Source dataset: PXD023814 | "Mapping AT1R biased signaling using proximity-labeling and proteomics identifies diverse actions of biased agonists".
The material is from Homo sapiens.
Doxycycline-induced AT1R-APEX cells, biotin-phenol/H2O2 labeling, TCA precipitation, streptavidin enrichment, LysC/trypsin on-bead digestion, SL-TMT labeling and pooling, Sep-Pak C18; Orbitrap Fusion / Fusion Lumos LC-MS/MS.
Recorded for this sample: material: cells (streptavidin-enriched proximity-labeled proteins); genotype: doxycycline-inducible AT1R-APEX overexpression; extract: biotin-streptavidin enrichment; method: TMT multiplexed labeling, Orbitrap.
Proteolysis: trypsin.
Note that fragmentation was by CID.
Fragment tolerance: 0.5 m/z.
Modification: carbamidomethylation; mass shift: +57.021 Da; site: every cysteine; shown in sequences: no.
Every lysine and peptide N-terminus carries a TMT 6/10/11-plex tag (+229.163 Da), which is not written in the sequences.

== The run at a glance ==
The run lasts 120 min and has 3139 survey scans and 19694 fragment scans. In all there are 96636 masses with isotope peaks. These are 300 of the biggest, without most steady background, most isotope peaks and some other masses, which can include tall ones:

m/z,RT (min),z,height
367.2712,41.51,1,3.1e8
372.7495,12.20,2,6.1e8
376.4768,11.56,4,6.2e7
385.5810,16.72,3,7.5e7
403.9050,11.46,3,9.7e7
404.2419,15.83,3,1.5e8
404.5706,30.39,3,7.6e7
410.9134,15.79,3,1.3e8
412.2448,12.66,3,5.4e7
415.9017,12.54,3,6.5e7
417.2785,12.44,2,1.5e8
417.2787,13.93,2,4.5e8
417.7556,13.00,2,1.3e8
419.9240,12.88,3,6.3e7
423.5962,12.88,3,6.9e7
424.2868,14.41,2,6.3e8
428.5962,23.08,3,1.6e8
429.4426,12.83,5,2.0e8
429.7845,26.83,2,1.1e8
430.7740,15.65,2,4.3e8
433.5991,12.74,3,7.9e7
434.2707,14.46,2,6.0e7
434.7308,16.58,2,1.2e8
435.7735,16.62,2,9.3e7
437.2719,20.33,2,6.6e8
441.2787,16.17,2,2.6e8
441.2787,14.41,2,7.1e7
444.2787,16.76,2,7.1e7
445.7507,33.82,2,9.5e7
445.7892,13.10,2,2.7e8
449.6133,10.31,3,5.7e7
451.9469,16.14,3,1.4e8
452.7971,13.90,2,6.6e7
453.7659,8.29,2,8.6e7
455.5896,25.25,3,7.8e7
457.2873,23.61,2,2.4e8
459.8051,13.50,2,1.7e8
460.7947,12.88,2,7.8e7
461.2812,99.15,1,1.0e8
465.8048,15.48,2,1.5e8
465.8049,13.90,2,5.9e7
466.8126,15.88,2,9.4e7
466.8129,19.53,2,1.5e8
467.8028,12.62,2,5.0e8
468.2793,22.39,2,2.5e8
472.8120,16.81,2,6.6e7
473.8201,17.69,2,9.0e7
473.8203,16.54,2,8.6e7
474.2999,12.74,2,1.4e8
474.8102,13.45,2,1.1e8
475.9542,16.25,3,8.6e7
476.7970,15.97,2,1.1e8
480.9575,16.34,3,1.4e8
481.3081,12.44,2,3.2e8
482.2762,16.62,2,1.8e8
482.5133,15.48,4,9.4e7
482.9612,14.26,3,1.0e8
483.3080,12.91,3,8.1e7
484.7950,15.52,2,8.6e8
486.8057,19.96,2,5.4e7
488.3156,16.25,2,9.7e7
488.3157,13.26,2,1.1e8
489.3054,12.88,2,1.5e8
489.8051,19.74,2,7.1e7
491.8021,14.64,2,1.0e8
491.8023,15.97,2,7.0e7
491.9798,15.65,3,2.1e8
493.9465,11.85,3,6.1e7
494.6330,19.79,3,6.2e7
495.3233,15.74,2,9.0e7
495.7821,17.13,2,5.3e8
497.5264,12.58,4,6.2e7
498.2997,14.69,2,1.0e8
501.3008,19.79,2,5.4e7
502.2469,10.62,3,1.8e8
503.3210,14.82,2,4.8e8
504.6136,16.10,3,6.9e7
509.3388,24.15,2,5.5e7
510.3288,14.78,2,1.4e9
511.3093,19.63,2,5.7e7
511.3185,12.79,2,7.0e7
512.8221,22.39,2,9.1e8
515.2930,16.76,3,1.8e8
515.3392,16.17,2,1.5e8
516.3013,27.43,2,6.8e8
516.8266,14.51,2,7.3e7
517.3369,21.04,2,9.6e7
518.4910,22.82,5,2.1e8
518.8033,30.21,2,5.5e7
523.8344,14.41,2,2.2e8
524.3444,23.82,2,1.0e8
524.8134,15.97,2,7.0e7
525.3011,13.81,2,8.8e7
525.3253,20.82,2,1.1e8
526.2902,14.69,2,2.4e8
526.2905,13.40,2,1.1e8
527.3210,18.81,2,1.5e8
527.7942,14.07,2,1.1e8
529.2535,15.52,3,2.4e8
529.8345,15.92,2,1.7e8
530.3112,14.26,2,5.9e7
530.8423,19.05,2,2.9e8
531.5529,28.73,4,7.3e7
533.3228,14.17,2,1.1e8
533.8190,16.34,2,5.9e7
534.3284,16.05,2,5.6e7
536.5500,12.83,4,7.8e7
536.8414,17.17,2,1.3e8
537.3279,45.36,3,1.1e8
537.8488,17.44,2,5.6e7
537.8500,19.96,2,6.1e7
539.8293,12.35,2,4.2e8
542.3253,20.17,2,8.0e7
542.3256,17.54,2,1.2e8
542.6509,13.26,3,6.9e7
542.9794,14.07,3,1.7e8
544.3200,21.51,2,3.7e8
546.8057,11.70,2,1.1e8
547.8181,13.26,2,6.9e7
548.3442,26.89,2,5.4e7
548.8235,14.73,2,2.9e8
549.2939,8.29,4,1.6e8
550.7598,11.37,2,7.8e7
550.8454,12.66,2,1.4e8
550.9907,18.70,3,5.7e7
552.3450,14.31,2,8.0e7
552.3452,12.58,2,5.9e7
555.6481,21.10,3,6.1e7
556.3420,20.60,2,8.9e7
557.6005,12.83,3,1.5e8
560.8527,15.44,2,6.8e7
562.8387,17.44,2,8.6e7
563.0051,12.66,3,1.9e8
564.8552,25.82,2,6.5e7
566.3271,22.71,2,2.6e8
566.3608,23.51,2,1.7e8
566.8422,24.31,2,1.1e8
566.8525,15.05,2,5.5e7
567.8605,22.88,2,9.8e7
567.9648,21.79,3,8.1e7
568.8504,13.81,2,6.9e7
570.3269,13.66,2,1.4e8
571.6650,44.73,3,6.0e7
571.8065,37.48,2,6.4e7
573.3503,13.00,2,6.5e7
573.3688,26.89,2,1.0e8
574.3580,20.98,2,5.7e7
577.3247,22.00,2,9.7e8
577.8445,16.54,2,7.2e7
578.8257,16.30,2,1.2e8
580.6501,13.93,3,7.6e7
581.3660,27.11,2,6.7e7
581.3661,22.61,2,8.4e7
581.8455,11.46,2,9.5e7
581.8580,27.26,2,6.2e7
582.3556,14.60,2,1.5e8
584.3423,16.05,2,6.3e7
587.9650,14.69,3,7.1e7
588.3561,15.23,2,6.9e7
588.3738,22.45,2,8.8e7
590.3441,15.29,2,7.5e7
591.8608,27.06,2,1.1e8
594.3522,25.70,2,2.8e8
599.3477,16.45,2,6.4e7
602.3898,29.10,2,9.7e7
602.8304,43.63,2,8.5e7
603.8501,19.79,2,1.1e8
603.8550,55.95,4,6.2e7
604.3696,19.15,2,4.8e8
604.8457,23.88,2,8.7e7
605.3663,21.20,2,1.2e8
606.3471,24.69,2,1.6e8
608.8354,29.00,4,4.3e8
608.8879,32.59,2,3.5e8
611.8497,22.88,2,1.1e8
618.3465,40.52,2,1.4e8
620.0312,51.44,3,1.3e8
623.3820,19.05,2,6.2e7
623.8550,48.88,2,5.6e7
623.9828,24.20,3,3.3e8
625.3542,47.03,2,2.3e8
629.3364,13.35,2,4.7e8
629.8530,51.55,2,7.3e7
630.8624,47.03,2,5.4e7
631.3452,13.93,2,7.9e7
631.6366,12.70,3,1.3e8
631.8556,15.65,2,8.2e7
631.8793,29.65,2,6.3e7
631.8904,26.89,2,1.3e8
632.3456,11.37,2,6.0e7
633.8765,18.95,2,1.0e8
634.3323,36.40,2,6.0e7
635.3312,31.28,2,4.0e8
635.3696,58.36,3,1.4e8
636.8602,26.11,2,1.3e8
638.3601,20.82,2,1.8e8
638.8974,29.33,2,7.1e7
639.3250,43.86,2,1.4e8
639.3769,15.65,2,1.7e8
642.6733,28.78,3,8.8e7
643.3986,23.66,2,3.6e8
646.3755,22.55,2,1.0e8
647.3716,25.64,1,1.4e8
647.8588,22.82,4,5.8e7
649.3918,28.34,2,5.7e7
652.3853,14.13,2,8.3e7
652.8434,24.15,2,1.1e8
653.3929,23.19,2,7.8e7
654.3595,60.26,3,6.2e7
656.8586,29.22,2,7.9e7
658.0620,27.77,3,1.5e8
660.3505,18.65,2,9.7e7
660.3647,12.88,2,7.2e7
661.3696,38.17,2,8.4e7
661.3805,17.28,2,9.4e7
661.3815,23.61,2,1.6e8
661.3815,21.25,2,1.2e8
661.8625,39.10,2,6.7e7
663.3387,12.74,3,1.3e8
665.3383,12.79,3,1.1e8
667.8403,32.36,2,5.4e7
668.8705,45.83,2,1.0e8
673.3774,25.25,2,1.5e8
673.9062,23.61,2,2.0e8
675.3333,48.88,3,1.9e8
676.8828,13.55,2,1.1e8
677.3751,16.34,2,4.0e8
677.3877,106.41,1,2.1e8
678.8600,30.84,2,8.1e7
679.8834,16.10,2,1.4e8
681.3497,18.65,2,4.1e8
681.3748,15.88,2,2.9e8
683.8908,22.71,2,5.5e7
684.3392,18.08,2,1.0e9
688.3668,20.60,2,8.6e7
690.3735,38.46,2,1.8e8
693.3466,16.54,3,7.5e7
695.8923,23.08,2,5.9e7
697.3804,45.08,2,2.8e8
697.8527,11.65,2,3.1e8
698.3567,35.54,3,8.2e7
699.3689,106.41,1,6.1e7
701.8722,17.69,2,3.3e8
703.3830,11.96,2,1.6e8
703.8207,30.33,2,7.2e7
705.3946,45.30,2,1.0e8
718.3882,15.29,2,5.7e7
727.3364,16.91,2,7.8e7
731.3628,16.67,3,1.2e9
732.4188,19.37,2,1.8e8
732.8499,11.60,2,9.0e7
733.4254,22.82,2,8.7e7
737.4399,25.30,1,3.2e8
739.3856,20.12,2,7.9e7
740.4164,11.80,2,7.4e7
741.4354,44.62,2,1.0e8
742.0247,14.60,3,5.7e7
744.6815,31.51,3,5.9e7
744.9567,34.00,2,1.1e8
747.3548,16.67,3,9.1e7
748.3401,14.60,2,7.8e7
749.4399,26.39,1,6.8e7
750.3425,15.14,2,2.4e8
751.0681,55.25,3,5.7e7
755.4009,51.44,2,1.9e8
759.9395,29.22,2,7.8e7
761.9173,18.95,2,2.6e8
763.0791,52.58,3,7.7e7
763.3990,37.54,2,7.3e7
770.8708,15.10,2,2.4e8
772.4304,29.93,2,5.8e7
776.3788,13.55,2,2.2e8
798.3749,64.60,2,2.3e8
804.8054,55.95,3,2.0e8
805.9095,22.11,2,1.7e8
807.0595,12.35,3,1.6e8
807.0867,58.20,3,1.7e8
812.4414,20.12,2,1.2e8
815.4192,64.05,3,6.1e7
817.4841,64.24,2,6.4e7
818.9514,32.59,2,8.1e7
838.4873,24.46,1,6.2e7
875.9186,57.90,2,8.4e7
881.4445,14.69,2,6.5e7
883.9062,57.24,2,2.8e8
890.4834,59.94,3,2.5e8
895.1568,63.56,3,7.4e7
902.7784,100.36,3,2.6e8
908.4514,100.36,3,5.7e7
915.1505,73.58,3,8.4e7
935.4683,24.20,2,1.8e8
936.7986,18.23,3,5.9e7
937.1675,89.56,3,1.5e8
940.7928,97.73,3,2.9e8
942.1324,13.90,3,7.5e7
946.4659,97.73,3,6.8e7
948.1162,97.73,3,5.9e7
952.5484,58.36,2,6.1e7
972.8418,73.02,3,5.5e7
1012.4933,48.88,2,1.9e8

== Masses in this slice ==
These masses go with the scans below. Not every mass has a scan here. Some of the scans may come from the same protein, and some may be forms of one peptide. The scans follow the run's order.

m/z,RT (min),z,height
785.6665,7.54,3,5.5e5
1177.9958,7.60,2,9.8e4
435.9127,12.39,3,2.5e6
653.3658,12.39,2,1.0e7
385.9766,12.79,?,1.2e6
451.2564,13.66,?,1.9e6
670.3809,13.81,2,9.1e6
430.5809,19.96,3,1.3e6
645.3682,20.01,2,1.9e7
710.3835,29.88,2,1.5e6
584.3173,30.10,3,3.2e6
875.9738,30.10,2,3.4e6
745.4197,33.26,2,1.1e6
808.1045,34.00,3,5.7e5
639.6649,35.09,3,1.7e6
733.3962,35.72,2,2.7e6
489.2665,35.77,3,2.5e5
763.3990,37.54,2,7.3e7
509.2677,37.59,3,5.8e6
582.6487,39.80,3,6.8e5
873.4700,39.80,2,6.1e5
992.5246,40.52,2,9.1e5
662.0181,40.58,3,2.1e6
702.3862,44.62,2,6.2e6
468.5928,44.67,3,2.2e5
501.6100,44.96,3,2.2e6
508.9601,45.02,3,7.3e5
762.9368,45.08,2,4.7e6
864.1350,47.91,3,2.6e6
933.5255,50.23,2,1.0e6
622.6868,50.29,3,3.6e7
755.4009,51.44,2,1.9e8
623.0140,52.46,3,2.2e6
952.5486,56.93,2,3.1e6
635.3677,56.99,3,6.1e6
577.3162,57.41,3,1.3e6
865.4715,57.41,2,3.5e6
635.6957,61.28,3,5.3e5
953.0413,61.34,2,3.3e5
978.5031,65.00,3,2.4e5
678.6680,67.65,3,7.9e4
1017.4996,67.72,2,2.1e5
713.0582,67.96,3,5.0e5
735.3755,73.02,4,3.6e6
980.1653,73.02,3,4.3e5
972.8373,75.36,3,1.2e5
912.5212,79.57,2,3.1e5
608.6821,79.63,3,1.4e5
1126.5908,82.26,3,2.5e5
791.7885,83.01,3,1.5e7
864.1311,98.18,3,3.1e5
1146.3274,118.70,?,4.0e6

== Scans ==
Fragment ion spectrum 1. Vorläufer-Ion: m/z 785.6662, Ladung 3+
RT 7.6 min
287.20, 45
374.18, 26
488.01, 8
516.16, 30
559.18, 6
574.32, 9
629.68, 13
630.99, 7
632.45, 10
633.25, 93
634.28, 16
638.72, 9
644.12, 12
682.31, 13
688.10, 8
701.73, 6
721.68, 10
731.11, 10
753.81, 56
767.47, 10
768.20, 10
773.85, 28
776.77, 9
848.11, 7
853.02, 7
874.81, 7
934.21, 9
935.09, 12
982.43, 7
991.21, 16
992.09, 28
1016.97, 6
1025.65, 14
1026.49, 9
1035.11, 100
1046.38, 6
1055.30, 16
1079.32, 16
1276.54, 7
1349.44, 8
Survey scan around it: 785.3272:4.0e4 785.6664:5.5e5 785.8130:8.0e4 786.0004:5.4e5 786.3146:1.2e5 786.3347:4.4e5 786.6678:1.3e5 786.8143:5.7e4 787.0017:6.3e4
Top hit: TSSQPGSGDTESGSCEANSPGN, almost certain, 99%
Protein: Isoform 2 of Diacylglycerol kinase eta (DGKH, Q86XP1-2)
Fragment ions:
y3	287.20
y4	374.18
y5	488.01
y6	559.18
y7	688.10
y8	848.11
y9	935.09
y11	1079.32
b4	633.25
b9	1046.38
b10^2+	574.32
b11	1276.54
b11^2+	638.72
b12^2+	682.31
b17^2+	934.21
b18^2+	991.21
b19^2+	1035.11
y18-H2O^2+	853.02
b11-H2O^2+	629.68
b13-H2O^2+	701.73
b18-H2O^2+	982.43
b4 iso1	634.28

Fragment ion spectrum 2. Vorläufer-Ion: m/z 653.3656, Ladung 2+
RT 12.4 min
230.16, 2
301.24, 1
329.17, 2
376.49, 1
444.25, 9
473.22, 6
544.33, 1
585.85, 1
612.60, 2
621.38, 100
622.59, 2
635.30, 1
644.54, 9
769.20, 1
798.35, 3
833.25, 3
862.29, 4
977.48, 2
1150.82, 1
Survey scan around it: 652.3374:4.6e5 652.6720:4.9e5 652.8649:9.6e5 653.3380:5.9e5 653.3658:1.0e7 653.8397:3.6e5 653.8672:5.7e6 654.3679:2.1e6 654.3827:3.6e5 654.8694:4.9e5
Top hit: VDGM[Oxidation]NAPK, almost certain, 99%
Protein: Eukaryotic translation initiation factor 4B (EIF4B, P23588)
Fragment ions:
y3	544.33
y6	862.29
b1	329.17
b2	444.25
b6	833.25
a1	301.24
precursor-H2O^2+	644.54

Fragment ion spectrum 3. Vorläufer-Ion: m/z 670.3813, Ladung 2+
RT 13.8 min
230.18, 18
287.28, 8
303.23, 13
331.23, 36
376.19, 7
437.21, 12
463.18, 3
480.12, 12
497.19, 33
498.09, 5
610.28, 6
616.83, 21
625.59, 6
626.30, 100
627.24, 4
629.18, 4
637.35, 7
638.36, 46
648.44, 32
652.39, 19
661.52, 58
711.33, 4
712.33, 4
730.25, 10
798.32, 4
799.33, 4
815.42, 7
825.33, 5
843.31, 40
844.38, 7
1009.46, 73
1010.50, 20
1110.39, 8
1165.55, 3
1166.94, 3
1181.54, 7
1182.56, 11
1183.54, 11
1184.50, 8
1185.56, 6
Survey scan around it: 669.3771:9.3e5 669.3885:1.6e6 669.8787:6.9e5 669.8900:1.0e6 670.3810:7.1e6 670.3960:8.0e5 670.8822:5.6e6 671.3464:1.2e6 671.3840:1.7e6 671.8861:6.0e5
Top hit: TPNSTLPPAGR, almost certain, 99%
Protein: Phosphoprotein associated with glycosphingolipid-enriched microdomains 1 (PAG1, Q9NWQ8)
Fragment ions:
y5	497.19
y6	610.28
y7	711.33
y8	798.32
y10	1009.46
b1	331.23
b4	629.18
b5	730.25
b6	843.31
b10	1165.55
y5-NH3	480.12
b5-H2O	712.33
b6-H2O	825.33
a6	815.42
y3 or a1	303.23
precursor-H2O^2+	661.52
y5 iso1	498.09
b6 iso1	844.38
y10 iso1	1010.50

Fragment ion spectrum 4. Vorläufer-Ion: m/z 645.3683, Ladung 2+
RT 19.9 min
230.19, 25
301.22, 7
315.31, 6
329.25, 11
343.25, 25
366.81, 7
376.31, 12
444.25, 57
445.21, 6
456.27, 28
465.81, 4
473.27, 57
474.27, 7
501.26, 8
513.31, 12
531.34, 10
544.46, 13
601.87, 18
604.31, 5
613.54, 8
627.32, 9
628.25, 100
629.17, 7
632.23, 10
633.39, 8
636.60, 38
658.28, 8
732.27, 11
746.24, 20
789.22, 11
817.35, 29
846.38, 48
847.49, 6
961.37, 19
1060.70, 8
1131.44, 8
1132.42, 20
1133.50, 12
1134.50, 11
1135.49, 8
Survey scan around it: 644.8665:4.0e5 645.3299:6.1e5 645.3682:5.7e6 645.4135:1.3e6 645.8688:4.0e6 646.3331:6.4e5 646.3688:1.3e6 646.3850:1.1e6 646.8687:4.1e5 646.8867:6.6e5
Compared with scan 2, this peptide measures about 15.99 Da lighter. The peaks in common include that scan's b1, b2 and y3. Moved by the same mass: scan 2's b6 to 817.35, y6 to 846.38.
Top hit: VDGMNAPK, almost certain, 99%
Protein: Eukaryotic translation initiation factor 4B (EIF4B, P23588)
Fragment ions:
y1	376.31
y3	544.46
y4	658.28
y5	789.22
y6	846.38
y7	961.37
b1	329.25
b2	444.25
b3	501.26
b4	632.23
b5	746.24
b6	817.35
y2-NH3	456.27
a1	301.22
a4	604.31
y2 or a3	473.27
precursor-H2O^2+	636.60
b2 iso1	445.21
y6 iso1	847.49

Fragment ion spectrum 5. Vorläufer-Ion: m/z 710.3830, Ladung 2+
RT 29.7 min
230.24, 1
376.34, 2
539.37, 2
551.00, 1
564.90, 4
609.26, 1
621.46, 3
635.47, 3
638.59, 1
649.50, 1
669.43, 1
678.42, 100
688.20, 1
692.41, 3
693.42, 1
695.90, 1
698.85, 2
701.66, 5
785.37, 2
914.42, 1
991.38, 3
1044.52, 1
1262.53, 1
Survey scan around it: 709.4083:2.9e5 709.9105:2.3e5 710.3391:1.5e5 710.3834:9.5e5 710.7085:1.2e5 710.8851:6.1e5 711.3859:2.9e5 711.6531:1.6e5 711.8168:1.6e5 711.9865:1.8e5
Top hit: M[Oxidation]EEFVYK, highly likely, 90%
Protein: Adiponectin receptor protein 1 (ADIPOR1, Q96A54)
Fragment ions:
y1	376.34
y2	539.37
b3	635.47
b6	1044.52
y3-NH3	621.46
precursor-H2O^2+	701.66

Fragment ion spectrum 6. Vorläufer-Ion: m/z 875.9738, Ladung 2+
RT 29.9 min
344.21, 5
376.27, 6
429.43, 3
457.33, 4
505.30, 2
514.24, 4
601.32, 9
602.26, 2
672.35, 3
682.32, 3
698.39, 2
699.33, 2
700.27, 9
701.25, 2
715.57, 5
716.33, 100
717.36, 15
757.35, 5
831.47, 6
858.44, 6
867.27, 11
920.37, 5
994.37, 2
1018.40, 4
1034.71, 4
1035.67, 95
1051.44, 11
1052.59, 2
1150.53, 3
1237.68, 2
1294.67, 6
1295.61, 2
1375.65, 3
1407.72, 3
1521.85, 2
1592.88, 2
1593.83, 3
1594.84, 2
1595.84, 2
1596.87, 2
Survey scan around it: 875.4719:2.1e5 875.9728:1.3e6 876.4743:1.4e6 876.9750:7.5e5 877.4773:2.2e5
Top hit: NLGSVGYDPNEK, almost certain, 99%
Protein: Propionyl-CoA carboxylase alpha chain, mitochondrial (PCCA, P05165)
Fragment ions:
y1	376.27
y2	505.30
y4	716.33
y5	831.47
y6	994.37
y7	1051.44
y8	1150.53
y10	1294.67
y11	1407.72
b1	344.21
b2	457.33
b3	514.24
b4	601.32
b5	700.27
b6	757.35
b7	920.37
b8	1035.67
b11	1375.65
y4-H2O	698.39
y4-NH3	699.33
b5-H2O	682.32
b8-NH3	1018.40
a2	429.43
a5	672.35
precursor-H2O^2+	867.27
b5 iso1	701.25
y4 iso1	717.36
y7 iso1	1052.59
y10 iso1	1295.61

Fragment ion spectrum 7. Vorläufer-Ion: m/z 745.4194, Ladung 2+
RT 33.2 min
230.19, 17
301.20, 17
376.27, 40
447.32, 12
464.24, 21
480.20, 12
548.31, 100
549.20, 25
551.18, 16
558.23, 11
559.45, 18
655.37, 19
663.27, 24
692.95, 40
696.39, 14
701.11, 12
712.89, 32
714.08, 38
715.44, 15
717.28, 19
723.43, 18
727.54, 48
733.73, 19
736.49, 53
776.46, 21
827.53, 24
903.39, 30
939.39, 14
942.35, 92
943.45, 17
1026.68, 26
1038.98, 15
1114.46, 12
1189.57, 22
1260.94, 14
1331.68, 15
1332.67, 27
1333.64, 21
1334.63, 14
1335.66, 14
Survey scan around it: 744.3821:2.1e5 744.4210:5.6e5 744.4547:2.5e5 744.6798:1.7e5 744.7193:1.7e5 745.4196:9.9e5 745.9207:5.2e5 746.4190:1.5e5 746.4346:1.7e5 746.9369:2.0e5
Top hit: AYSYLDTAK, almost certain, 99%
Protein: Secernin-3 (SCRN3, Q0VDG4)
Fragment ions:
y1	376.27
y2	447.32
y3	548.31
y4	663.27
y5	776.46
y6	939.39
y7	1026.68
y8	1189.57
b1	301.20
b2	464.24
b3	551.18
b5	827.53
b6	942.35
b8	1114.46
b4-H2O	696.39
precursor-H2O^2+	736.49
y3 iso1	549.20
b6 iso1	943.45

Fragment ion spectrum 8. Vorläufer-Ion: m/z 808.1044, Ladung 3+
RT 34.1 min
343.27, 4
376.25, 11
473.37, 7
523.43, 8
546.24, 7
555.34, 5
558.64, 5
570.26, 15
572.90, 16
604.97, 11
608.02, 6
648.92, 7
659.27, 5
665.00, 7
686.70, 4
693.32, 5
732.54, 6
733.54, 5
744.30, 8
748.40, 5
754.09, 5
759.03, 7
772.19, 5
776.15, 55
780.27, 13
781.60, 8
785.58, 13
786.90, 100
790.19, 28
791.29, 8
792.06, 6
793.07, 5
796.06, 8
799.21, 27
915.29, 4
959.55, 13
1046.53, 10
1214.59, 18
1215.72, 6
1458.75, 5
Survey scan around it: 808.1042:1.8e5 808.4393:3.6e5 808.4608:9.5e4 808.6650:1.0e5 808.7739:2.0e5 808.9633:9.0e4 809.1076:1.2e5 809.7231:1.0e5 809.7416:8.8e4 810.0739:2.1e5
Top hit: SRPPM[Oxidation]PVVVPSAPEVQETTR, highly likely, 90%
Protein: Neogenin (NEO1, Q92859)
Fragment ions:
y8	959.55
y11	1214.59
y11^2+	608.02
b2	473.37
b3	570.26
b8^2+	555.34
b9^2+	604.97
b12^2+	732.54
y15-H2O^2+	796.06
b13-H2O^2+	772.19
y11 iso1	1215.72

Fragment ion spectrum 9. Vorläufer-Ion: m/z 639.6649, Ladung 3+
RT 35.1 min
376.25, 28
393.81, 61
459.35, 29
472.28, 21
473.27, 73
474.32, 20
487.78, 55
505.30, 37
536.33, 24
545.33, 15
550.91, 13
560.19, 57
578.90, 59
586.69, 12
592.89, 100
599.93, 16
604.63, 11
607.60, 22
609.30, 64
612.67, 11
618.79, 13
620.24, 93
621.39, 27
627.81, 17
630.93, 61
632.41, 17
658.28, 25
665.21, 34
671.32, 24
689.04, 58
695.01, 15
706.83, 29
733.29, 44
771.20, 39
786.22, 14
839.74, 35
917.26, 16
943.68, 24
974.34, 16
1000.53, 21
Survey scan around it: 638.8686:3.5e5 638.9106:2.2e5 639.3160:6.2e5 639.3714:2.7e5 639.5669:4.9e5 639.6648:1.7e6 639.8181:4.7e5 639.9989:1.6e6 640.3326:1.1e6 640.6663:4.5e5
Top hit: MCHQMGPLIDEK, almost certain, 99%
Protein: Signal transducing adapter molecule 1 (STAM, Q92783)
Fragment ions:
y1	376.25
y2	505.30
y3	620.24
y4	733.29
y6	943.68
y6^2+	472.28
y7	1000.53
b3	658.28
b4	786.22
b4^2+	393.81
b5	917.26
b5^2+	459.35
b6	974.34
b6^2+	487.78
b7^2+	536.33
b8^2+	592.89
b10^2+	706.83
b11^2+	771.20
y3 iso1	621.39

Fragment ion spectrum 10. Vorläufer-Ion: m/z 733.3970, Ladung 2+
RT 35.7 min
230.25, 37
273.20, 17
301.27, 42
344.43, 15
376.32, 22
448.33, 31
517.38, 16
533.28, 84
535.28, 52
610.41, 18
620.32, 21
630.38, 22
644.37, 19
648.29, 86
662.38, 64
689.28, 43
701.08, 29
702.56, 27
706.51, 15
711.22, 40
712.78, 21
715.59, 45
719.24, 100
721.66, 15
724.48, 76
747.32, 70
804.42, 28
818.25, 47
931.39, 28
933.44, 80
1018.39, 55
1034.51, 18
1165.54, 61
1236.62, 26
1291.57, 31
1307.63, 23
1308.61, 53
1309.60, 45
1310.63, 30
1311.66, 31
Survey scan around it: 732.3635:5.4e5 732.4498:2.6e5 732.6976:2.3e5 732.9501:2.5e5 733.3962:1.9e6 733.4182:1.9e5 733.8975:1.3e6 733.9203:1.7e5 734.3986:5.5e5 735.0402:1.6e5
Top hit: AFSLVGETQER, almost certain, 99%
Protein: PH and SEC7 domain-containing protein 3 (PSD3, Q9NYI0)
Fragment ions:
y4	533.28
y5	662.38
y6	719.24
y7	818.25
y8	931.39
y9	1018.39
y10	1165.54
b1	301.27
b2	448.33
b3	535.28
b4	648.29
b5	747.32
b6	804.42
b7	933.44
b8	1034.51
b10	1291.57
b4-H2O	630.38
a1	273.20
a4	620.32
precursor-H2O^2+	724.48

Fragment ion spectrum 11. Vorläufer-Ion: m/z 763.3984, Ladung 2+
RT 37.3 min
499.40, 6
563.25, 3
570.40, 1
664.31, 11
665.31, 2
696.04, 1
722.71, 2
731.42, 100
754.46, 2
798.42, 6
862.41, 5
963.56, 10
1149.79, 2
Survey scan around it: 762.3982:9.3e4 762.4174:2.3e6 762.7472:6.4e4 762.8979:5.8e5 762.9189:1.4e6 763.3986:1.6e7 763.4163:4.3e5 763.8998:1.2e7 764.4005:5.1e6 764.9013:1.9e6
Top hit: M[Oxidation]ADALDNYVIR, highly likely, 90%
Protein: Propionyl-CoA carboxylase alpha chain, mitochondrial (PCCA, P05165)
Fragment ions:
y5	664.31
y8	963.56
b3	563.25
b6	862.41
y5 iso1	665.31

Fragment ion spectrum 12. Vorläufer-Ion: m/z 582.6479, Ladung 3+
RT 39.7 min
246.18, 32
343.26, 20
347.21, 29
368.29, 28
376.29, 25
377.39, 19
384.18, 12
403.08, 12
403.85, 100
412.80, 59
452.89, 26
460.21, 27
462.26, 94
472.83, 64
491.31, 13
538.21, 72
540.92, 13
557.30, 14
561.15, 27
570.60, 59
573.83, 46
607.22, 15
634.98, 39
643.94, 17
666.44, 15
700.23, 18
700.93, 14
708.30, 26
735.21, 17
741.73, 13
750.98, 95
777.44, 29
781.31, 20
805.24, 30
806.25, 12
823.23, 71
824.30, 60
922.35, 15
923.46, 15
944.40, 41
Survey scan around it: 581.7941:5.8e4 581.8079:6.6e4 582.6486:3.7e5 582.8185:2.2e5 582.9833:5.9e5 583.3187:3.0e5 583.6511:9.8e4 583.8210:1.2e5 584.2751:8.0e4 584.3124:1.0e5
Top hit: IPPESAVDTM[Oxidation]LTAR, almost certain, 99%
Protein: Phosphoprotein associated with glycosphingolipid-enriched microdomains 1 (PAG1, Q9NWQ8)
Fragment ions:
y2	246.18
y3	347.21
y4	460.21
y5	607.22
y6	708.30
y7	823.23
y8	922.35
y10^2+	540.92
b1	343.26
b4	666.44
b7	923.46
b9^2+	570.60
b10^2+	643.94
b11^2+	700.23
b12^2+	750.98
b10-H2O^2+	634.98
b13-H2O^2+	777.44

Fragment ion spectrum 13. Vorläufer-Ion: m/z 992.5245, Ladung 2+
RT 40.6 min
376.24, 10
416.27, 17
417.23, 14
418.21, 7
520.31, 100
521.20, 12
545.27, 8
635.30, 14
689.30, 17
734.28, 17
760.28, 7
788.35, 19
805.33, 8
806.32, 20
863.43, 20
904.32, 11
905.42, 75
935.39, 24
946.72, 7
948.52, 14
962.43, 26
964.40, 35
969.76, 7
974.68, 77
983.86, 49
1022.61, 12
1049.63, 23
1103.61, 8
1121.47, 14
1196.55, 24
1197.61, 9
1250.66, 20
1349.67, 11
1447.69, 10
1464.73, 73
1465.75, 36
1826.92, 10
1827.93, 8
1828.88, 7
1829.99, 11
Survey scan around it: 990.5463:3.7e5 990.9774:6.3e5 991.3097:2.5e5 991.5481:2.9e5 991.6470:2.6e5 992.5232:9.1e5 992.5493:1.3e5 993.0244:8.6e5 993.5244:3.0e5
Top hit: SNNGSVFSVEVDGSK, almost certain, 99%
Protein: Propionyl-CoA carboxylase alpha chain, mitochondrial (PCCA, P05165)
Fragment ions:
y1	376.24
y3	520.31
y4	635.30
y5	734.28
y6	863.43
y7	962.43
y8	1049.63
y9	1196.55
b3	545.27
b5	689.30
b6	788.35
b7	935.39
b8	1022.61
b9	1121.47
b10	1250.66
b11	1349.67
b12	1464.73
b9-H2O	1103.61
b12-NH3	1447.69
a6	760.28
precursor-H2O^2+	983.86
y3 iso1	521.20
y9 iso1	1197.61
b12 iso1	1465.75

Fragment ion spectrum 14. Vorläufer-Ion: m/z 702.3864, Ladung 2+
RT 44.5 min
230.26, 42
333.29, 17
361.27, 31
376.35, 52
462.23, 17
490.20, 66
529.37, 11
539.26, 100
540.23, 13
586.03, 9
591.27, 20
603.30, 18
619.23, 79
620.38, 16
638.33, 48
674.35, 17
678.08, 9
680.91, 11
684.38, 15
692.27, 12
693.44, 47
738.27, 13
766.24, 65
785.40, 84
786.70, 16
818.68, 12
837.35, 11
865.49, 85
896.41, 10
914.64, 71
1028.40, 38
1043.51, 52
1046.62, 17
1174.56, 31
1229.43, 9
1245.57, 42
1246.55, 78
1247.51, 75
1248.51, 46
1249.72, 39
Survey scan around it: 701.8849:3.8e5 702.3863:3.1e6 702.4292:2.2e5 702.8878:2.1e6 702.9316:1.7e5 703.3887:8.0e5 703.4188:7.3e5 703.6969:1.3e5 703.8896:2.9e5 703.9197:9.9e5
Compared with scan 5, this peptide measures about 15.99 Da lighter. The peaks in common include scan 5's y1 and y2. Moved by the same mass: scan 5's b3 to 619.23, b6 to 1028.40.
Top hit: MEEFVYK, almost certain, 99%
Protein: Adiponectin receptor protein 1 (ADIPOR1, Q96A54)
Fragment ions:
y1	376.35
y2	539.26
y3	638.33
y4	785.40
y5	914.64
y6	1043.51
b1	361.27
b2	490.20
b3	619.23
b4	766.24
b5	865.49
b6	1028.40
y5-H2O	896.41
a1	333.29
a2	462.23
a3	591.27
a5	837.35
precursor-H2O^2+	693.44
y2 iso1	540.23

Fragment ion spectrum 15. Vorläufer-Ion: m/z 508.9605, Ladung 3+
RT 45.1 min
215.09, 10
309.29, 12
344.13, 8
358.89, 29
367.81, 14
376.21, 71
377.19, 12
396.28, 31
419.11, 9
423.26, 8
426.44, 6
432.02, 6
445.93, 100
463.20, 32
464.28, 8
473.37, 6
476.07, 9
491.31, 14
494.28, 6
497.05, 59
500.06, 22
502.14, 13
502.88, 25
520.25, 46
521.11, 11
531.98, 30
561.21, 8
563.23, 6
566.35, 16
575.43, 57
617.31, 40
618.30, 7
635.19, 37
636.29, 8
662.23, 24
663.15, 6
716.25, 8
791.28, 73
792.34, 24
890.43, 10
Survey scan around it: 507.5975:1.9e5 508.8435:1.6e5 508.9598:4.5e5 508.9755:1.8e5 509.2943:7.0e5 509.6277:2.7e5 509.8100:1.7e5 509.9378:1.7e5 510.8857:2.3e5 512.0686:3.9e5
Relative to scan 13, the neutral mass is about 459.17 Da lighter. Recurring here: scan 13's y1, y3 and y4. Moved by the same mass: that scan's b7 to 476.07 (b2 here), b8 to 563.23 (b3 here), b9 to 662.23 (b4 here), b10 to 791.28 (b5 here), b11 to 890.43 (b6 here).
Top hit: VFSVEVDGSK, almost certain, 99%
Protein: Propionyl-CoA carboxylase alpha chain, mitochondrial (PCCA, P05165)
Fragment ions:
y1	376.21
y2	463.20
y3	520.25
y4	635.19
y5^2+	367.81
y6^2+	432.02
b2	476.07
b3	563.23
b4	662.23
b5	791.28
b5^2+	396.28
b6	890.43
b6^2+	445.93
b8^2+	531.98
b9^2+	575.43
y5-H2O	716.25
y6-H2O^2+	423.26
b7-H2O^2+	494.28
b9-H2O^2+	566.35
precursor-H2O^3+	502.88
y1 iso1	377.19
y2 iso1	464.28
y3 iso1	521.11
y4 iso1	636.29
b4 iso1	663.15
b5 iso1	792.34

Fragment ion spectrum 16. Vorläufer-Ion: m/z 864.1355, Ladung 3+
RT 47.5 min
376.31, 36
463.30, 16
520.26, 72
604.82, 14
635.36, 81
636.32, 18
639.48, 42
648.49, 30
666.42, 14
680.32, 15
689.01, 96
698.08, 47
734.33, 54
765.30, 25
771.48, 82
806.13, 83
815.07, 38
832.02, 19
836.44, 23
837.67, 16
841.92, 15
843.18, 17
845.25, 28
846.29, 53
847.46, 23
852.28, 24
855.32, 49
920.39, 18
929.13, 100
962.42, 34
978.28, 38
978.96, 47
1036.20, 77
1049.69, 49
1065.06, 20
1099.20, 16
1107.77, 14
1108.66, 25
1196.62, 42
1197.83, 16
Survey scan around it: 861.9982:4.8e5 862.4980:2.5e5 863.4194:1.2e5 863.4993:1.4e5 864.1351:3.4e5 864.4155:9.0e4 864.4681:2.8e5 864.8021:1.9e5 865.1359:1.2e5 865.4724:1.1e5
Relative to scan 13, this peptide measures about 606.35 Da heavier. Recurring here: that scan's y1, y3, y4, y5, y7, y8 and y9.
Top hit: VHTVVASNNGSVFSVEVDGSK, almost certain, 99%
Protein: Propionyl-CoA carboxylase alpha chain, mitochondrial (PCCA, P05165)
Fragment ions:
y1	376.31
y2	463.30
y3	520.26
y4	635.36
y5	734.33
y7	962.42
y8	1049.69
y9	1196.62
b4	666.42
b5	765.30
b6	836.44
b10^2+	604.82
b12^2+	698.08
b13^2+	771.48
b14^2+	815.07
b16^2+	929.13
b17^2+	978.96
b18^2+	1036.20
b12-H2O^2+	689.01
b14-H2O^2+	806.13
b20-H2O^2+	1099.20
b11-H2O^2+ or y10-H2O^2+	639.48
y10^2+ or b11^2+	648.49
b16-H2O^2+ or b16-NH3^2+	920.39
y4 iso1	636.32

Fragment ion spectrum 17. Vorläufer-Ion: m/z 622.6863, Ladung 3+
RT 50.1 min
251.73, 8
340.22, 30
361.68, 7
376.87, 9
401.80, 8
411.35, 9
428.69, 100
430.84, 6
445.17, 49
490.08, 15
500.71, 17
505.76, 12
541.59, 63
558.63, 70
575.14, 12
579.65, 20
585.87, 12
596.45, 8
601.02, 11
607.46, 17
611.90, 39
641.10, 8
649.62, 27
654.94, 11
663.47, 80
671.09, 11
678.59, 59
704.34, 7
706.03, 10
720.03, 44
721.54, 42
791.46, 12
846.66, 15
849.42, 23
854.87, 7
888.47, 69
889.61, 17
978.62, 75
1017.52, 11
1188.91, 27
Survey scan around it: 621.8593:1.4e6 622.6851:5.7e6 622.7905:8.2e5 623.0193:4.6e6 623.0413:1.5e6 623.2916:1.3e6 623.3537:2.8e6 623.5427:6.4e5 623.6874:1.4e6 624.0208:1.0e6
Top hit: LSQYQEPLHLPGVR, almost certain, 99%
Protein: Propionyl-CoA carboxylase alpha chain, mitochondrial (PCCA, P05165)
Fragment ions:
y4	428.69
y5	541.59
y6	678.59
y7	791.46
y8	888.47
y8^2+	445.17
y9	1017.52
b3	558.63
b4	721.54
b4^2+	361.68
b5	849.42
b6	978.62
b6^2+	490.08
b8	1188.91
b9^2+	663.47
b10^2+	720.03
b13^2+	846.66
y4-NH3	411.35
y9-H2O^2+	500.71
b4-NH3	704.34
b8-H2O^2+	585.87
y8 iso1	889.61

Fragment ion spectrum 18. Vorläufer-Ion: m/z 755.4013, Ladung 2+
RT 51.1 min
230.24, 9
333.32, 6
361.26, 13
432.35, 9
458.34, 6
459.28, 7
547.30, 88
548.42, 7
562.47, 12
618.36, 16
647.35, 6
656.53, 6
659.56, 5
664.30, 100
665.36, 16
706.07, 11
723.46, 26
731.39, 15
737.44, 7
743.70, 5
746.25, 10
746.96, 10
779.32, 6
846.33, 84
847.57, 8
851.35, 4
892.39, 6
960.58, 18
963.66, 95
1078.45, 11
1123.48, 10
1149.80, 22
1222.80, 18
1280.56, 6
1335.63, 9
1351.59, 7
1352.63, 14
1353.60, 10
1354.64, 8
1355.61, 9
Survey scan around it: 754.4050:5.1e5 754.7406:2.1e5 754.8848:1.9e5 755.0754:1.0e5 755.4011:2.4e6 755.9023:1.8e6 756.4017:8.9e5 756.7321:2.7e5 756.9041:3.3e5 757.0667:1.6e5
Against scan 11, the neutral mass is about 15.99 Da lighter. The peaks in common include that scan's y5 and y8. Moved by the same mass: scan 11's b3 to 547.30, b6 to 846.33.
Top hit: MADALDNYVIR, almost certain, 99%
Protein: Propionyl-CoA carboxylase alpha chain, mitochondrial (PCCA, P05165)
Fragment ions:
y5	664.30
y6	779.32
y7	892.39
y8	963.66
y9	1078.45
y10	1149.80
b1	361.26
b2	432.35
b3	547.30
b4	618.36
b5	731.39
b6	846.33
b7	960.58
b8	1123.48
b9	1222.80
b10	1335.63
y5-NH3	647.35
a1	333.32
precursor-H2O^2+	746.25
b3 iso1	548.42
y5 iso1	665.36

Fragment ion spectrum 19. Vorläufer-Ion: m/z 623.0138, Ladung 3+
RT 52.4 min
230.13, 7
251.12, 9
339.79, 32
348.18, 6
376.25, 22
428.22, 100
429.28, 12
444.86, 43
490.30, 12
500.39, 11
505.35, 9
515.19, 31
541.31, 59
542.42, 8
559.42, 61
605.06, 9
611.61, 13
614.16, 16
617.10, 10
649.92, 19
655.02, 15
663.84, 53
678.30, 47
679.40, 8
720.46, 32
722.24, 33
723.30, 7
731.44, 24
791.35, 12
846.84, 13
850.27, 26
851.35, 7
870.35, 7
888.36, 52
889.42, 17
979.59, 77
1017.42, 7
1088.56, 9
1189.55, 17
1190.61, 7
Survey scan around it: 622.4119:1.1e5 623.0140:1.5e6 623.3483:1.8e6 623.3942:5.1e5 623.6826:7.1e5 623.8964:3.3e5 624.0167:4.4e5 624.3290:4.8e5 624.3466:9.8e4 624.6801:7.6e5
Against scan 17, this peptide measures about 0.98 Da heavier. Recurring here: that scan's b13^2+, y4, y5, y6, y7, y8, y8^2+ and y9.
Top hit: LSQ[Deamidated]YQEPLHLPGVR, highly likely, 95%
Protein: Propionyl-CoA carboxylase alpha chain, mitochondrial (PCCA, P05165)
Fragment ions:
y4	428.22
y5	541.31
y6	678.30
y7	791.35
y8	888.36
y8^2+	444.86
y9	1017.42
b3	559.42
b4	722.24
b5	850.27
b6	979.59
b6^2+	490.30
b8	1189.55
b9^2+	663.84
b10^2+	720.46
b13^2+	846.84
y9-H2O^2+	500.39
y6^2+ or y9^3+	339.79
y11^2+ or b9-H2O^2+	655.02
precursor-H2O^3+	617.10
y4 iso1	429.28
y5 iso1	542.42
y6 iso1	679.40
b4 iso1	723.30
b5 iso1	851.35
y8 iso1	889.42
b8 iso1	1190.61

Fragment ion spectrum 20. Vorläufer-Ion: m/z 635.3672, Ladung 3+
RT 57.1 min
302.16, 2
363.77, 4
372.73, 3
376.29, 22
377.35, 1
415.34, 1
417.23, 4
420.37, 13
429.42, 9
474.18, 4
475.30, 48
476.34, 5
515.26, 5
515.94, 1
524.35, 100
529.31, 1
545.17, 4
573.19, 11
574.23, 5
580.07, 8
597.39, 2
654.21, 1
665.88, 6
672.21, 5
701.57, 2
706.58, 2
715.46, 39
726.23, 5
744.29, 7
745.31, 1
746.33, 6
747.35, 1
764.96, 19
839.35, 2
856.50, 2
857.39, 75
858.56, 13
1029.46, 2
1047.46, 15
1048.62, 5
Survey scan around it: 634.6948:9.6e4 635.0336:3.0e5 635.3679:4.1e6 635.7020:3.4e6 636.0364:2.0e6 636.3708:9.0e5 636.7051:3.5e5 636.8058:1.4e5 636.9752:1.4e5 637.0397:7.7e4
Top hit: AEVNTIPGFDGVVK, almost certain, 99%
Protein: Propionyl-CoA carboxylase alpha chain, mitochondrial (PCCA, P05165)
Fragment ions:
y1	376.29
y2	475.30
y5	746.33
y8	1047.46
y8^2+	524.35
b5	744.29
b6	857.39
b6^2+	429.42
b11^2+	665.88
b12^2+	715.46
b13^2+	764.96
y8-H2O^2+	515.26
b5-H2O	726.23
y1 iso1	377.35
y2 iso1	476.34
b5 iso1	745.31
y5 iso1	747.35
b6 iso1	858.56
y8 iso1	1048.62

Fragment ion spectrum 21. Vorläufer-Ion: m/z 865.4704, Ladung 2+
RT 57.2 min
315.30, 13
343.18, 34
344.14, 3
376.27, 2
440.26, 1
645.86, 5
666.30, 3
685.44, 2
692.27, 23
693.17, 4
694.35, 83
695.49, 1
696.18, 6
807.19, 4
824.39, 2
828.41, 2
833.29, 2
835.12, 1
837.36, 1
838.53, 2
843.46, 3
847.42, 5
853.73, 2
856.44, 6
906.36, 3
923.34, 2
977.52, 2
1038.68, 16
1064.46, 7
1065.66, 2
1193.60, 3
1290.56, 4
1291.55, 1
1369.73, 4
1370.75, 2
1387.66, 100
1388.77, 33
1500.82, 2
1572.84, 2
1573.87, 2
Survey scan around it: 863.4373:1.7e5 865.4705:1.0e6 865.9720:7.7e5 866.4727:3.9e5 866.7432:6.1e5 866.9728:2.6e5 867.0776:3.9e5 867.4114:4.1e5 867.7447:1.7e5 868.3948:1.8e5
Compared with scan 12, this peptide measures about 16.00 Da lighter. Shared peaks include that scan's b1 and b4. Moved by the same mass: that scan's y6 to 692.27, y7 to 807.19, y8 to 906.36.
Top hit: IPPESAVDTMLTAR, almost certain, 99%
Protein: Phosphoprotein associated with glycosphingolipid-enriched microdomains 1 (PAG1, Q9NWQ8)
Fragment ions:
y6	692.27
y7	807.19
y8	906.36
y9	977.52
y10	1064.46
y11	1193.60
y12	1290.56
y12^2+	645.86
y13	1387.66
y13^2+	694.35
b1	343.18
b2	440.26
b4	666.30
b6	824.39
b8	1038.68
y13-H2O	1369.73
y13-H2O^2+	685.44
a1	315.30
precursor-H2O^2+	856.44
y6 iso1	693.17
y10 iso1	1065.66
y12 iso1	1291.55
y13-H2O iso1	1370.75
y13 iso1	1388.77

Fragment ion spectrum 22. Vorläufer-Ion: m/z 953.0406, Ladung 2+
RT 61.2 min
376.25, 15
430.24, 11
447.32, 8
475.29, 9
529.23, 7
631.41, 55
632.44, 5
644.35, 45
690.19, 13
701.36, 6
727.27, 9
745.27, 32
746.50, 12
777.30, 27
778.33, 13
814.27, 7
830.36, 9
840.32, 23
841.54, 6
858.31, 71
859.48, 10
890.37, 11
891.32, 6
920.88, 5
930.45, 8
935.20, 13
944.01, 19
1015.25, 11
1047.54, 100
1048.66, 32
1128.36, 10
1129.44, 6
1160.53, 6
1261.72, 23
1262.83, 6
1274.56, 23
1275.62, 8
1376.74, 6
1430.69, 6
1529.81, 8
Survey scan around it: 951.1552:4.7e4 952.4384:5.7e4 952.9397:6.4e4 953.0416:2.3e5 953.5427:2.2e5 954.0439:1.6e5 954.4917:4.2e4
Relative to scan 20, this peptide measures about 0.99 Da heavier. The peaks in common include scan 20's y1, y2 and y8.
Top hit: AEVN[Deamidated]TIPGFDGVVK, almost certain, 99%
Protein: Propionyl-CoA carboxylase alpha chain, mitochondrial (PCCA, P05165)
Fragment ions:
y1	376.25
y2	475.29
y4	631.41
y8	1047.54
y9	1160.53
y10	1261.72
y11	1376.74
b2	430.24
b3	529.23
b4	644.35
b5	745.27
b6	858.31
b10	1274.56
b12	1430.69
b13	1529.81
b5-H2O	727.27
b6-H2O	840.32
a6	830.36
precursor-H2O^2+	944.01
y4 iso1	632.44
b6 iso1	859.48
y8 iso1	1048.66
y10 iso1	1262.83
b10 iso1	1275.62

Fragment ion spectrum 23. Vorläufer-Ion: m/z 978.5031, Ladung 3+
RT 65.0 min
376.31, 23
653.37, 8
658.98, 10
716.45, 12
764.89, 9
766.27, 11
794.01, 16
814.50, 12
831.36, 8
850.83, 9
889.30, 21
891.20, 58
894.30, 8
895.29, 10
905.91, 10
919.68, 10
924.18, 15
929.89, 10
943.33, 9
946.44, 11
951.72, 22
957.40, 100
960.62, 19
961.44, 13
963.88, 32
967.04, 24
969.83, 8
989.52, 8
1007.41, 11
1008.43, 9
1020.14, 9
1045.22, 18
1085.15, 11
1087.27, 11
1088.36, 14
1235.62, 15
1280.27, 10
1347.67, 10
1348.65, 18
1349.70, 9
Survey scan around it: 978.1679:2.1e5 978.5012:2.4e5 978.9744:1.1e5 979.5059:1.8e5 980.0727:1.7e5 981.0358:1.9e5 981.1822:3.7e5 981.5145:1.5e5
Top hit: CLAAEDVVFIGPDTHAIQAM[Oxidation]GDK isolated at M+1, more likely than not, 80%; none of these, less likely, 20%
Protein: Propionyl-CoA carboxylase alpha chain, mitochondrial (PCCA, P05165), if the peptide is right
Fragment ions:
y1	376.31
y5	766.27
y6	894.30
y7	1007.41
y10^2+	658.98
y11^2+	716.45
y12^2+	764.89
b6	889.30
b10	1347.67
b16^2+	963.88
b17^2+	1020.14
y7-H2O	989.52

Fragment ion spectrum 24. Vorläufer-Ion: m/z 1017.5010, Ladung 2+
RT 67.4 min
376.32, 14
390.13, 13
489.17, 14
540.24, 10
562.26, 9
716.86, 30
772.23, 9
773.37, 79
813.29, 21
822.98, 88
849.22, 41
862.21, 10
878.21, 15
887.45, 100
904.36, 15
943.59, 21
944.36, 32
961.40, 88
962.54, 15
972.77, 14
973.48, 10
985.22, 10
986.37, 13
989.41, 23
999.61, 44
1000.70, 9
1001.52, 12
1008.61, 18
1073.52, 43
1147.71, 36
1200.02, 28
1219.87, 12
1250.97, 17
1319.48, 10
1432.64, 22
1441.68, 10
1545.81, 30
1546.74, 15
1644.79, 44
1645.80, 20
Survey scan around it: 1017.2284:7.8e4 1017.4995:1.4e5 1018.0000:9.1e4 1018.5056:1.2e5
Top hit: CQAGDTVGEGDLLVELE, almost certain, 99%
Protein: Propionyl-CoA carboxylase alpha chain, mitochondrial (PCCA, P05165)
Fragment ions:
y4	489.17
y8	887.45
y10	1073.52
y16	1644.79
b7	961.40
b11	1319.48
b12	1432.64
b13	1545.81
b7-NH3	944.36
b8-NH3	1001.52
y3 or b1	390.13
precursor-H2O^2+	1008.61
b7 iso1	962.54
b13 iso1	1546.74
y16 iso1	1645.80

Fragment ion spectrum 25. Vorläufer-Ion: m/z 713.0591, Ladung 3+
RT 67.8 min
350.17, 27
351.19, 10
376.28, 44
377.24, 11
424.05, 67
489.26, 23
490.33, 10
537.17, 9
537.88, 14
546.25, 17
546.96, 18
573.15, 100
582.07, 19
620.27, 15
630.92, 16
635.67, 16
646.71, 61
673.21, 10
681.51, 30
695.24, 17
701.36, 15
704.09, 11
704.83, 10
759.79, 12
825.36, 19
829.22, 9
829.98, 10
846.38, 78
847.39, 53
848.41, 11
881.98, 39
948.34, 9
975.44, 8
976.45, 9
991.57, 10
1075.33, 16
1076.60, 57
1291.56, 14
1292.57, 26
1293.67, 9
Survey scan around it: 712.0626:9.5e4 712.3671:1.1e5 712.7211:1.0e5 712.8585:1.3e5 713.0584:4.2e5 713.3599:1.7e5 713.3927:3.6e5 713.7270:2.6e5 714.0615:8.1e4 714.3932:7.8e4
Top hit: NFVTADLTAEPEMIK, highly likely, 90%
Protein: Signal transducing adapter molecule 1 (STAM, Q92783)
Fragment ions:
y1	376.28
y2	489.26
y3	620.27
y5	846.38
y5^2+	424.05
y6	975.44
y9^2+	630.92
b8^2+	546.25
b9^2+	582.07
b10	1291.56
b10^2+	646.71
b11^2+	695.24
b12^2+	759.79
b13^2+	825.36
b4-H2O	673.21
b8-H2O^2+	537.17
b3-NH3 or b9-H2O^2+	573.15
y1 iso1	377.24
y2 iso1	490.33
y5 iso1	847.39

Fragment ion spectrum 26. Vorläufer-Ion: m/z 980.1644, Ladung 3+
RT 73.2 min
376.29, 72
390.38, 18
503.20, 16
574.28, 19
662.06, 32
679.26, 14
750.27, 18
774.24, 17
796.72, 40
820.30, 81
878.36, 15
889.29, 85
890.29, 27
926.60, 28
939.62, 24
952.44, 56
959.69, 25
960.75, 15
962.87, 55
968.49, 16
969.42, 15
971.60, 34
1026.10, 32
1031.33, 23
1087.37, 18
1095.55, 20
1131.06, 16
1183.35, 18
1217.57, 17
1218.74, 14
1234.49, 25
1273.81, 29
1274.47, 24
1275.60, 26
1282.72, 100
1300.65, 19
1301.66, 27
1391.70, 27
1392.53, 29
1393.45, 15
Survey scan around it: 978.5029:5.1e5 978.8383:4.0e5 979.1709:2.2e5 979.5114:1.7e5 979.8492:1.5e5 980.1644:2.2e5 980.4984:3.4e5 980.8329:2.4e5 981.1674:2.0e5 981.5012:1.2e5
Top hit: CLAAEDVVFIGPDTHAIQAMGDK with a sodium ion in place of a proton (+21.982 Da); the site is not settled, highly likely, 90%
Protein: Propionyl-CoA carboxylase alpha chain, mitochondrial (PCCA, P05165)
Fragment ions:
y1	376.29
y4	679.26
y5	750.27
y6	878.36
y10	1300.65
y13^2+	796.72
y15^2+	926.60
y20^2+	1183.35
y22^2+	1275.60
b2	503.20
b3	574.28
b5	774.24
b6	889.29
b9	1234.49
b13^2+	820.30
b17^2+	1031.33
b19^2+	1131.06
b6 iso1	890.29

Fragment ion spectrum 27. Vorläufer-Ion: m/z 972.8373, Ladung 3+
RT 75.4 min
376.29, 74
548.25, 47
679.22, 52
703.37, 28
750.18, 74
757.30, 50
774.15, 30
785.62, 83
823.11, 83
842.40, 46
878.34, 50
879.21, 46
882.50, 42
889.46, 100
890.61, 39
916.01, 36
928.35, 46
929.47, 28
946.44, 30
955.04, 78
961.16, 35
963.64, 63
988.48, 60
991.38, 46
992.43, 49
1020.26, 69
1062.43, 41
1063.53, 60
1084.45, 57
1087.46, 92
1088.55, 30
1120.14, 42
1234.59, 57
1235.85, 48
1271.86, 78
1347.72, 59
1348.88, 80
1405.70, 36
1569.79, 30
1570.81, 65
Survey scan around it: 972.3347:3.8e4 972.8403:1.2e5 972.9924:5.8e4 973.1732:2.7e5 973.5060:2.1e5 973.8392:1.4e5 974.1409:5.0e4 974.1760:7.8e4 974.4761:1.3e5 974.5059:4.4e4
Relative to scan 26, the neutral mass is about 21.98 Da lighter. Shared peaks include that scan's b5, b6, b9, y1, y4, y5 and y6. Shifted by that mass, divided by the ion's charge: scan 26's b17^2+ to 1020.26, y13^2+ to 785.62.
Top hit: CLAAEDVVFIGPDTHAIQAMGDK, almost certain, 99%
Protein: Propionyl-CoA carboxylase alpha chain, mitochondrial (PCCA, P05165)
Fragment ions:
y1	376.29
y3	548.25
y4	679.22
y5	750.18
y6	878.34
y7	991.38
y8	1062.43
y12^2+	757.30
y13	1569.79
y13^2+	785.62
y14^2+	842.40
b5	774.15
b6	889.46
b7	988.48
b8	1087.46
b9	1234.59
b10	1347.72
b15^2+	928.35
b16^2+	963.64
b17^2+	1020.26
b18^2+	1084.45
b6 iso1	890.61
b8 iso1	1088.55

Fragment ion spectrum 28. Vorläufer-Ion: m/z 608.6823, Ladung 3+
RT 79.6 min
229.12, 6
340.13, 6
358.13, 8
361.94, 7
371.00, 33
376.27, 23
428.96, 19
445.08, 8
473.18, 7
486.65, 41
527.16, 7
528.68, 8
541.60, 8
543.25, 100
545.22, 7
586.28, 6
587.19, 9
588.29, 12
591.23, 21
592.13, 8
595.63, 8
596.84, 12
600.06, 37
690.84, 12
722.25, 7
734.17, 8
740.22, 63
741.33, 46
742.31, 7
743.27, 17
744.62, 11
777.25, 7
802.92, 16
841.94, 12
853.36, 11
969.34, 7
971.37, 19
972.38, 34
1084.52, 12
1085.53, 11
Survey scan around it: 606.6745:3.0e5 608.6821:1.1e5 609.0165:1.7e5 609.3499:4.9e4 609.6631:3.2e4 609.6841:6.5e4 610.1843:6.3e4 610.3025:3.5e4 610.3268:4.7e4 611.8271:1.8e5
Top hit: LSAIEIDIPVVSHTT, almost certain, 99%
Protein: Claudin-12 (CLDN12, P56749)
Fragment ions:
y3	358.13
y4	445.08
y7	740.22
y7^2+	371.00
y8	853.36
y10^2+	541.60
b5	743.27
b7	971.37
b7^2+	486.65
b8	1084.52
b8^2+	543.25
b9^2+	591.23
b11^2+	690.84
b12^2+	734.17
b13^2+	802.92
y3-H2O	340.13
y7-H2O	722.25
y11-H2O^2+	596.84
a3	473.18
a4	586.28

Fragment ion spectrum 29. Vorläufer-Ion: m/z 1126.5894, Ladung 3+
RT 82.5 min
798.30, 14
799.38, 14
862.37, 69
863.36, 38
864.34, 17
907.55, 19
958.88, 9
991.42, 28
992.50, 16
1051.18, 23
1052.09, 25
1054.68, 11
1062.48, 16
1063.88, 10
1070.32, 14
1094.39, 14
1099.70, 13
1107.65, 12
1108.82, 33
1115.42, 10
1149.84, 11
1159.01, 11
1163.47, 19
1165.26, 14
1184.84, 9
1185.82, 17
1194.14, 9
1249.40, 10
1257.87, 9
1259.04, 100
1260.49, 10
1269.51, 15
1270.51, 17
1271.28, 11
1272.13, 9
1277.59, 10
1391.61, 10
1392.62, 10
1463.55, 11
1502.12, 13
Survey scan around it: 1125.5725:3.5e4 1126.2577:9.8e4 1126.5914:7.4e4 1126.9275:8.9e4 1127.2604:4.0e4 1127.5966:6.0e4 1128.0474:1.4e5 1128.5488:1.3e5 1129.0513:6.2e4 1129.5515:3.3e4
Top hit: GETHQGIGLFPSNFVTADLTAEPEM[Oxidation]IK isolated at M+1, highly likely, 85%; none of these, less likely, 15%
Protein: Signal transducing adapter molecule 1 (STAM, Q92783)
Fragment ions:
y5	862.37
y6	991.42
y7	1062.48
y8	1163.47
y10	1391.61
y17^2+	1054.68
b15^2+	907.55
b18^2+	1051.18
b19^2+	1107.65
b10 or y21^2+	1269.51
y5 iso1	863.36
y6 iso1	992.50
y10 iso1	1392.62

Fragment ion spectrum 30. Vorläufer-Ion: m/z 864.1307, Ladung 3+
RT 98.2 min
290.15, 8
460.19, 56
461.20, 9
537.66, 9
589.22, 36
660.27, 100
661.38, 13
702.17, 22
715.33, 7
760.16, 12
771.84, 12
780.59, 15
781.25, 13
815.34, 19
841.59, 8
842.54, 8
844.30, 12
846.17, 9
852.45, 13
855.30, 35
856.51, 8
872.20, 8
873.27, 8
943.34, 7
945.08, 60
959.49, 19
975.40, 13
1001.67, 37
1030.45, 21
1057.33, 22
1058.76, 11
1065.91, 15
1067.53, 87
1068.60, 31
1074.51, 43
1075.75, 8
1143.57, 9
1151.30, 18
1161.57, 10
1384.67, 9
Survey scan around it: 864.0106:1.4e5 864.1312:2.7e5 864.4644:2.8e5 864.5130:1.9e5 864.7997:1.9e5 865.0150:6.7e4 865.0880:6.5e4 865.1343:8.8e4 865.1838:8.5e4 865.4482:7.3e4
Top hit: SDVTETLVSGTQLSQLIEGLDR, almost certain, 99%
Protein: Neogenin (NEO1, Q92859)
Fragment ions:
y2	290.15
y4	460.19
y5	589.22
y6	702.17
y7	815.34
y8	943.34
y9	1030.45
y10	1143.57
b7	975.40
b8	1074.51
b9	1161.57
b11^2+	660.27
b13^2+	781.25
b16^2+	945.08
b17^2+	1001.67
b18^2+	1065.91
b20^2+	1151.30
b6-H2O	844.30
b13-H2O^2+	771.84
y4 iso1	461.20

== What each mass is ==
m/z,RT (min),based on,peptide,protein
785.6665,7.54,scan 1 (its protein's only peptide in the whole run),TSSQPGSGDTESGSCEANSPGN,DGKH (rests on one peptide)
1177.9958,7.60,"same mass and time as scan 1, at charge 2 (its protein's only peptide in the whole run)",TSSQPGSGDTESGSCEANSPGN,DGKH (rests on one peptide)
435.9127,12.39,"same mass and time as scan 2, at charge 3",VDGM[Oxidation]NAPK,EIF4B
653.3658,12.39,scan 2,VDGM[Oxidation]NAPK,EIF4B
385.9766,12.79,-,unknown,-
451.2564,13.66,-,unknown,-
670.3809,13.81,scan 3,TPNSTLPPAGR,PAG1
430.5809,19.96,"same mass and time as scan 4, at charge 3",VDGMNAPK,EIF4B
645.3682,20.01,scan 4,VDGMNAPK,EIF4B
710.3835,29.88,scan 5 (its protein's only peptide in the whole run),M[Oxidation]EEFVYK,ADIPOR1 (rests on one peptide)
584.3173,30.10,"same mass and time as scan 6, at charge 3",NLGSVGYDPNEK,PCCA
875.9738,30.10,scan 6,NLGSVGYDPNEK,PCCA
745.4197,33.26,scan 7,AYSYLDTAK,SCRN3
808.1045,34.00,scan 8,SRPPM[Oxidation]PVVVPSAPEVQETTR,NEO1
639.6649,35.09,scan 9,MCHQMGPLIDEK,STAM
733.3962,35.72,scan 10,AFSLVGETQER,PSD3
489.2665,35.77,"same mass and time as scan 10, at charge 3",AFSLVGETQER,PSD3
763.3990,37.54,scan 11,M[Oxidation]ADALDNYVIR,PCCA
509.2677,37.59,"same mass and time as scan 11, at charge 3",M[Oxidation]ADALDNYVIR,PCCA
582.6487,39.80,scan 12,IPPESAVDTM[Oxidation]LTAR,PAG1
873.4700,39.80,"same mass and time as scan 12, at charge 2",IPPESAVDTM[Oxidation]LTAR,PAG1
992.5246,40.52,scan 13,SNNGSVFSVEVDGSK,PCCA
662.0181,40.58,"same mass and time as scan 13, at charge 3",SNNGSVFSVEVDGSK,PCCA
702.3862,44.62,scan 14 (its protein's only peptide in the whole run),MEEFVYK,ADIPOR1 (rests on one peptide)
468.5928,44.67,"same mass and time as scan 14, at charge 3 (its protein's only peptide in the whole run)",MEEFVYK,ADIPOR1 (rests on one peptide)
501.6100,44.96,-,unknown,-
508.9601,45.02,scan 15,VFSVEVDGSK,PCCA
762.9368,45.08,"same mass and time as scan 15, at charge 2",VFSVEVDGSK,PCCA
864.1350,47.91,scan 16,VHTVVASNNGSVFSVEVDGSK,PCCA
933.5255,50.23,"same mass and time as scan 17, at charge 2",LSQYQEPLHLPGVR,PCCA
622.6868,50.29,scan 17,LSQYQEPLHLPGVR,PCCA
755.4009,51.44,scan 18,MADALDNYVIR,PCCA
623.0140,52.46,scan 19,LSQ[Deamidated]YQEPLHLPGVR,PCCA
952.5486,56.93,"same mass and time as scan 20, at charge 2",AEVNTIPGFDGVVK,PCCA
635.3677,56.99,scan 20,AEVNTIPGFDGVVK,PCCA
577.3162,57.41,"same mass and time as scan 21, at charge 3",IPPESAVDTMLTAR,PAG1
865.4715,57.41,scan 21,IPPESAVDTMLTAR,PAG1
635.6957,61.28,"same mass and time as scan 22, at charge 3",AEVN[Deamidated]TIPGFDGVVK,PCCA
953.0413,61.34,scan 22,AEVN[Deamidated]TIPGFDGVVK,PCCA
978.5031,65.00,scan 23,CLAAEDVVFIGPDTHAIQAM[Oxidation]GDK isolated at M+1 (uncertain),"PCCA, if the peptide is right"
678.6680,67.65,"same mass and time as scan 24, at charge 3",CQAGDTVGEGDLLVELE,PCCA
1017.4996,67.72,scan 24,CQAGDTVGEGDLLVELE,PCCA
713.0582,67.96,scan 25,NFVTADLTAEPEMIK,STAM
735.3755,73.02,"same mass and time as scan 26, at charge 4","CLAAEDVVFIGPDTHAIQAMGDK plus a sodium ion in place of a proton (+21.982 Da), site not determined",PCCA
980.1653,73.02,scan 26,"CLAAEDVVFIGPDTHAIQAMGDK, carrying a sodium ion in place of a proton (+21.982 Da) at an undetermined site",PCCA
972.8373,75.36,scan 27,CLAAEDVVFIGPDTHAIQAMGDK,PCCA
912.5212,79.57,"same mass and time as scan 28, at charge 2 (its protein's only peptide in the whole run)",LSAIEIDIPVVSHTT,CLDN12 (rests on one peptide)
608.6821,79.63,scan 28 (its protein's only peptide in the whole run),LSAIEIDIPVVSHTT,CLDN12 (rests on one peptide)
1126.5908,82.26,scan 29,GETHQGIGLFPSNFVTADLTAEPEM[Oxidation]IK isolated at M+1,STAM
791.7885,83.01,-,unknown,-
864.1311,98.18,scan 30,SDVTETLVSGTQLSQLIEGLDR,NEO1
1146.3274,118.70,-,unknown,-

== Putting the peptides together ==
- Scans 3, 12 and 21: 2 peptides of Phosphoprotein associated with glycosphingolipid-enriched microdomains 1 (PAG1, Q9NWQ8). These scans cover residues 136-149 and 368-378 of its 432 residues.
- Scans 6, 11, 13, 15, 16, 17, 18, 19, 20, 22, 24, 26 and 27: 9 peptides of Propionyl-CoA carboxylase alpha chain, mitochondrial (PCCA, P05165). These scans cover residues 50-61, 155-177, 187-200, 417-430, 466-476, 569-589 and 712-728 of its 728 residues. Scan 23 may belong here too.
- Scans 8 and 30: 2 peptides of Neogenin (NEO1, Q92859). These scans cover residues 680-701 and 1408-1427 of its 1461 residues.
- Scans 9, 25 and 29: 3 peptides of Signal transducing adapter molecule 1 (STAM, Q92783). These scans cover residues 250-276 and 335-346 of its 540 residues.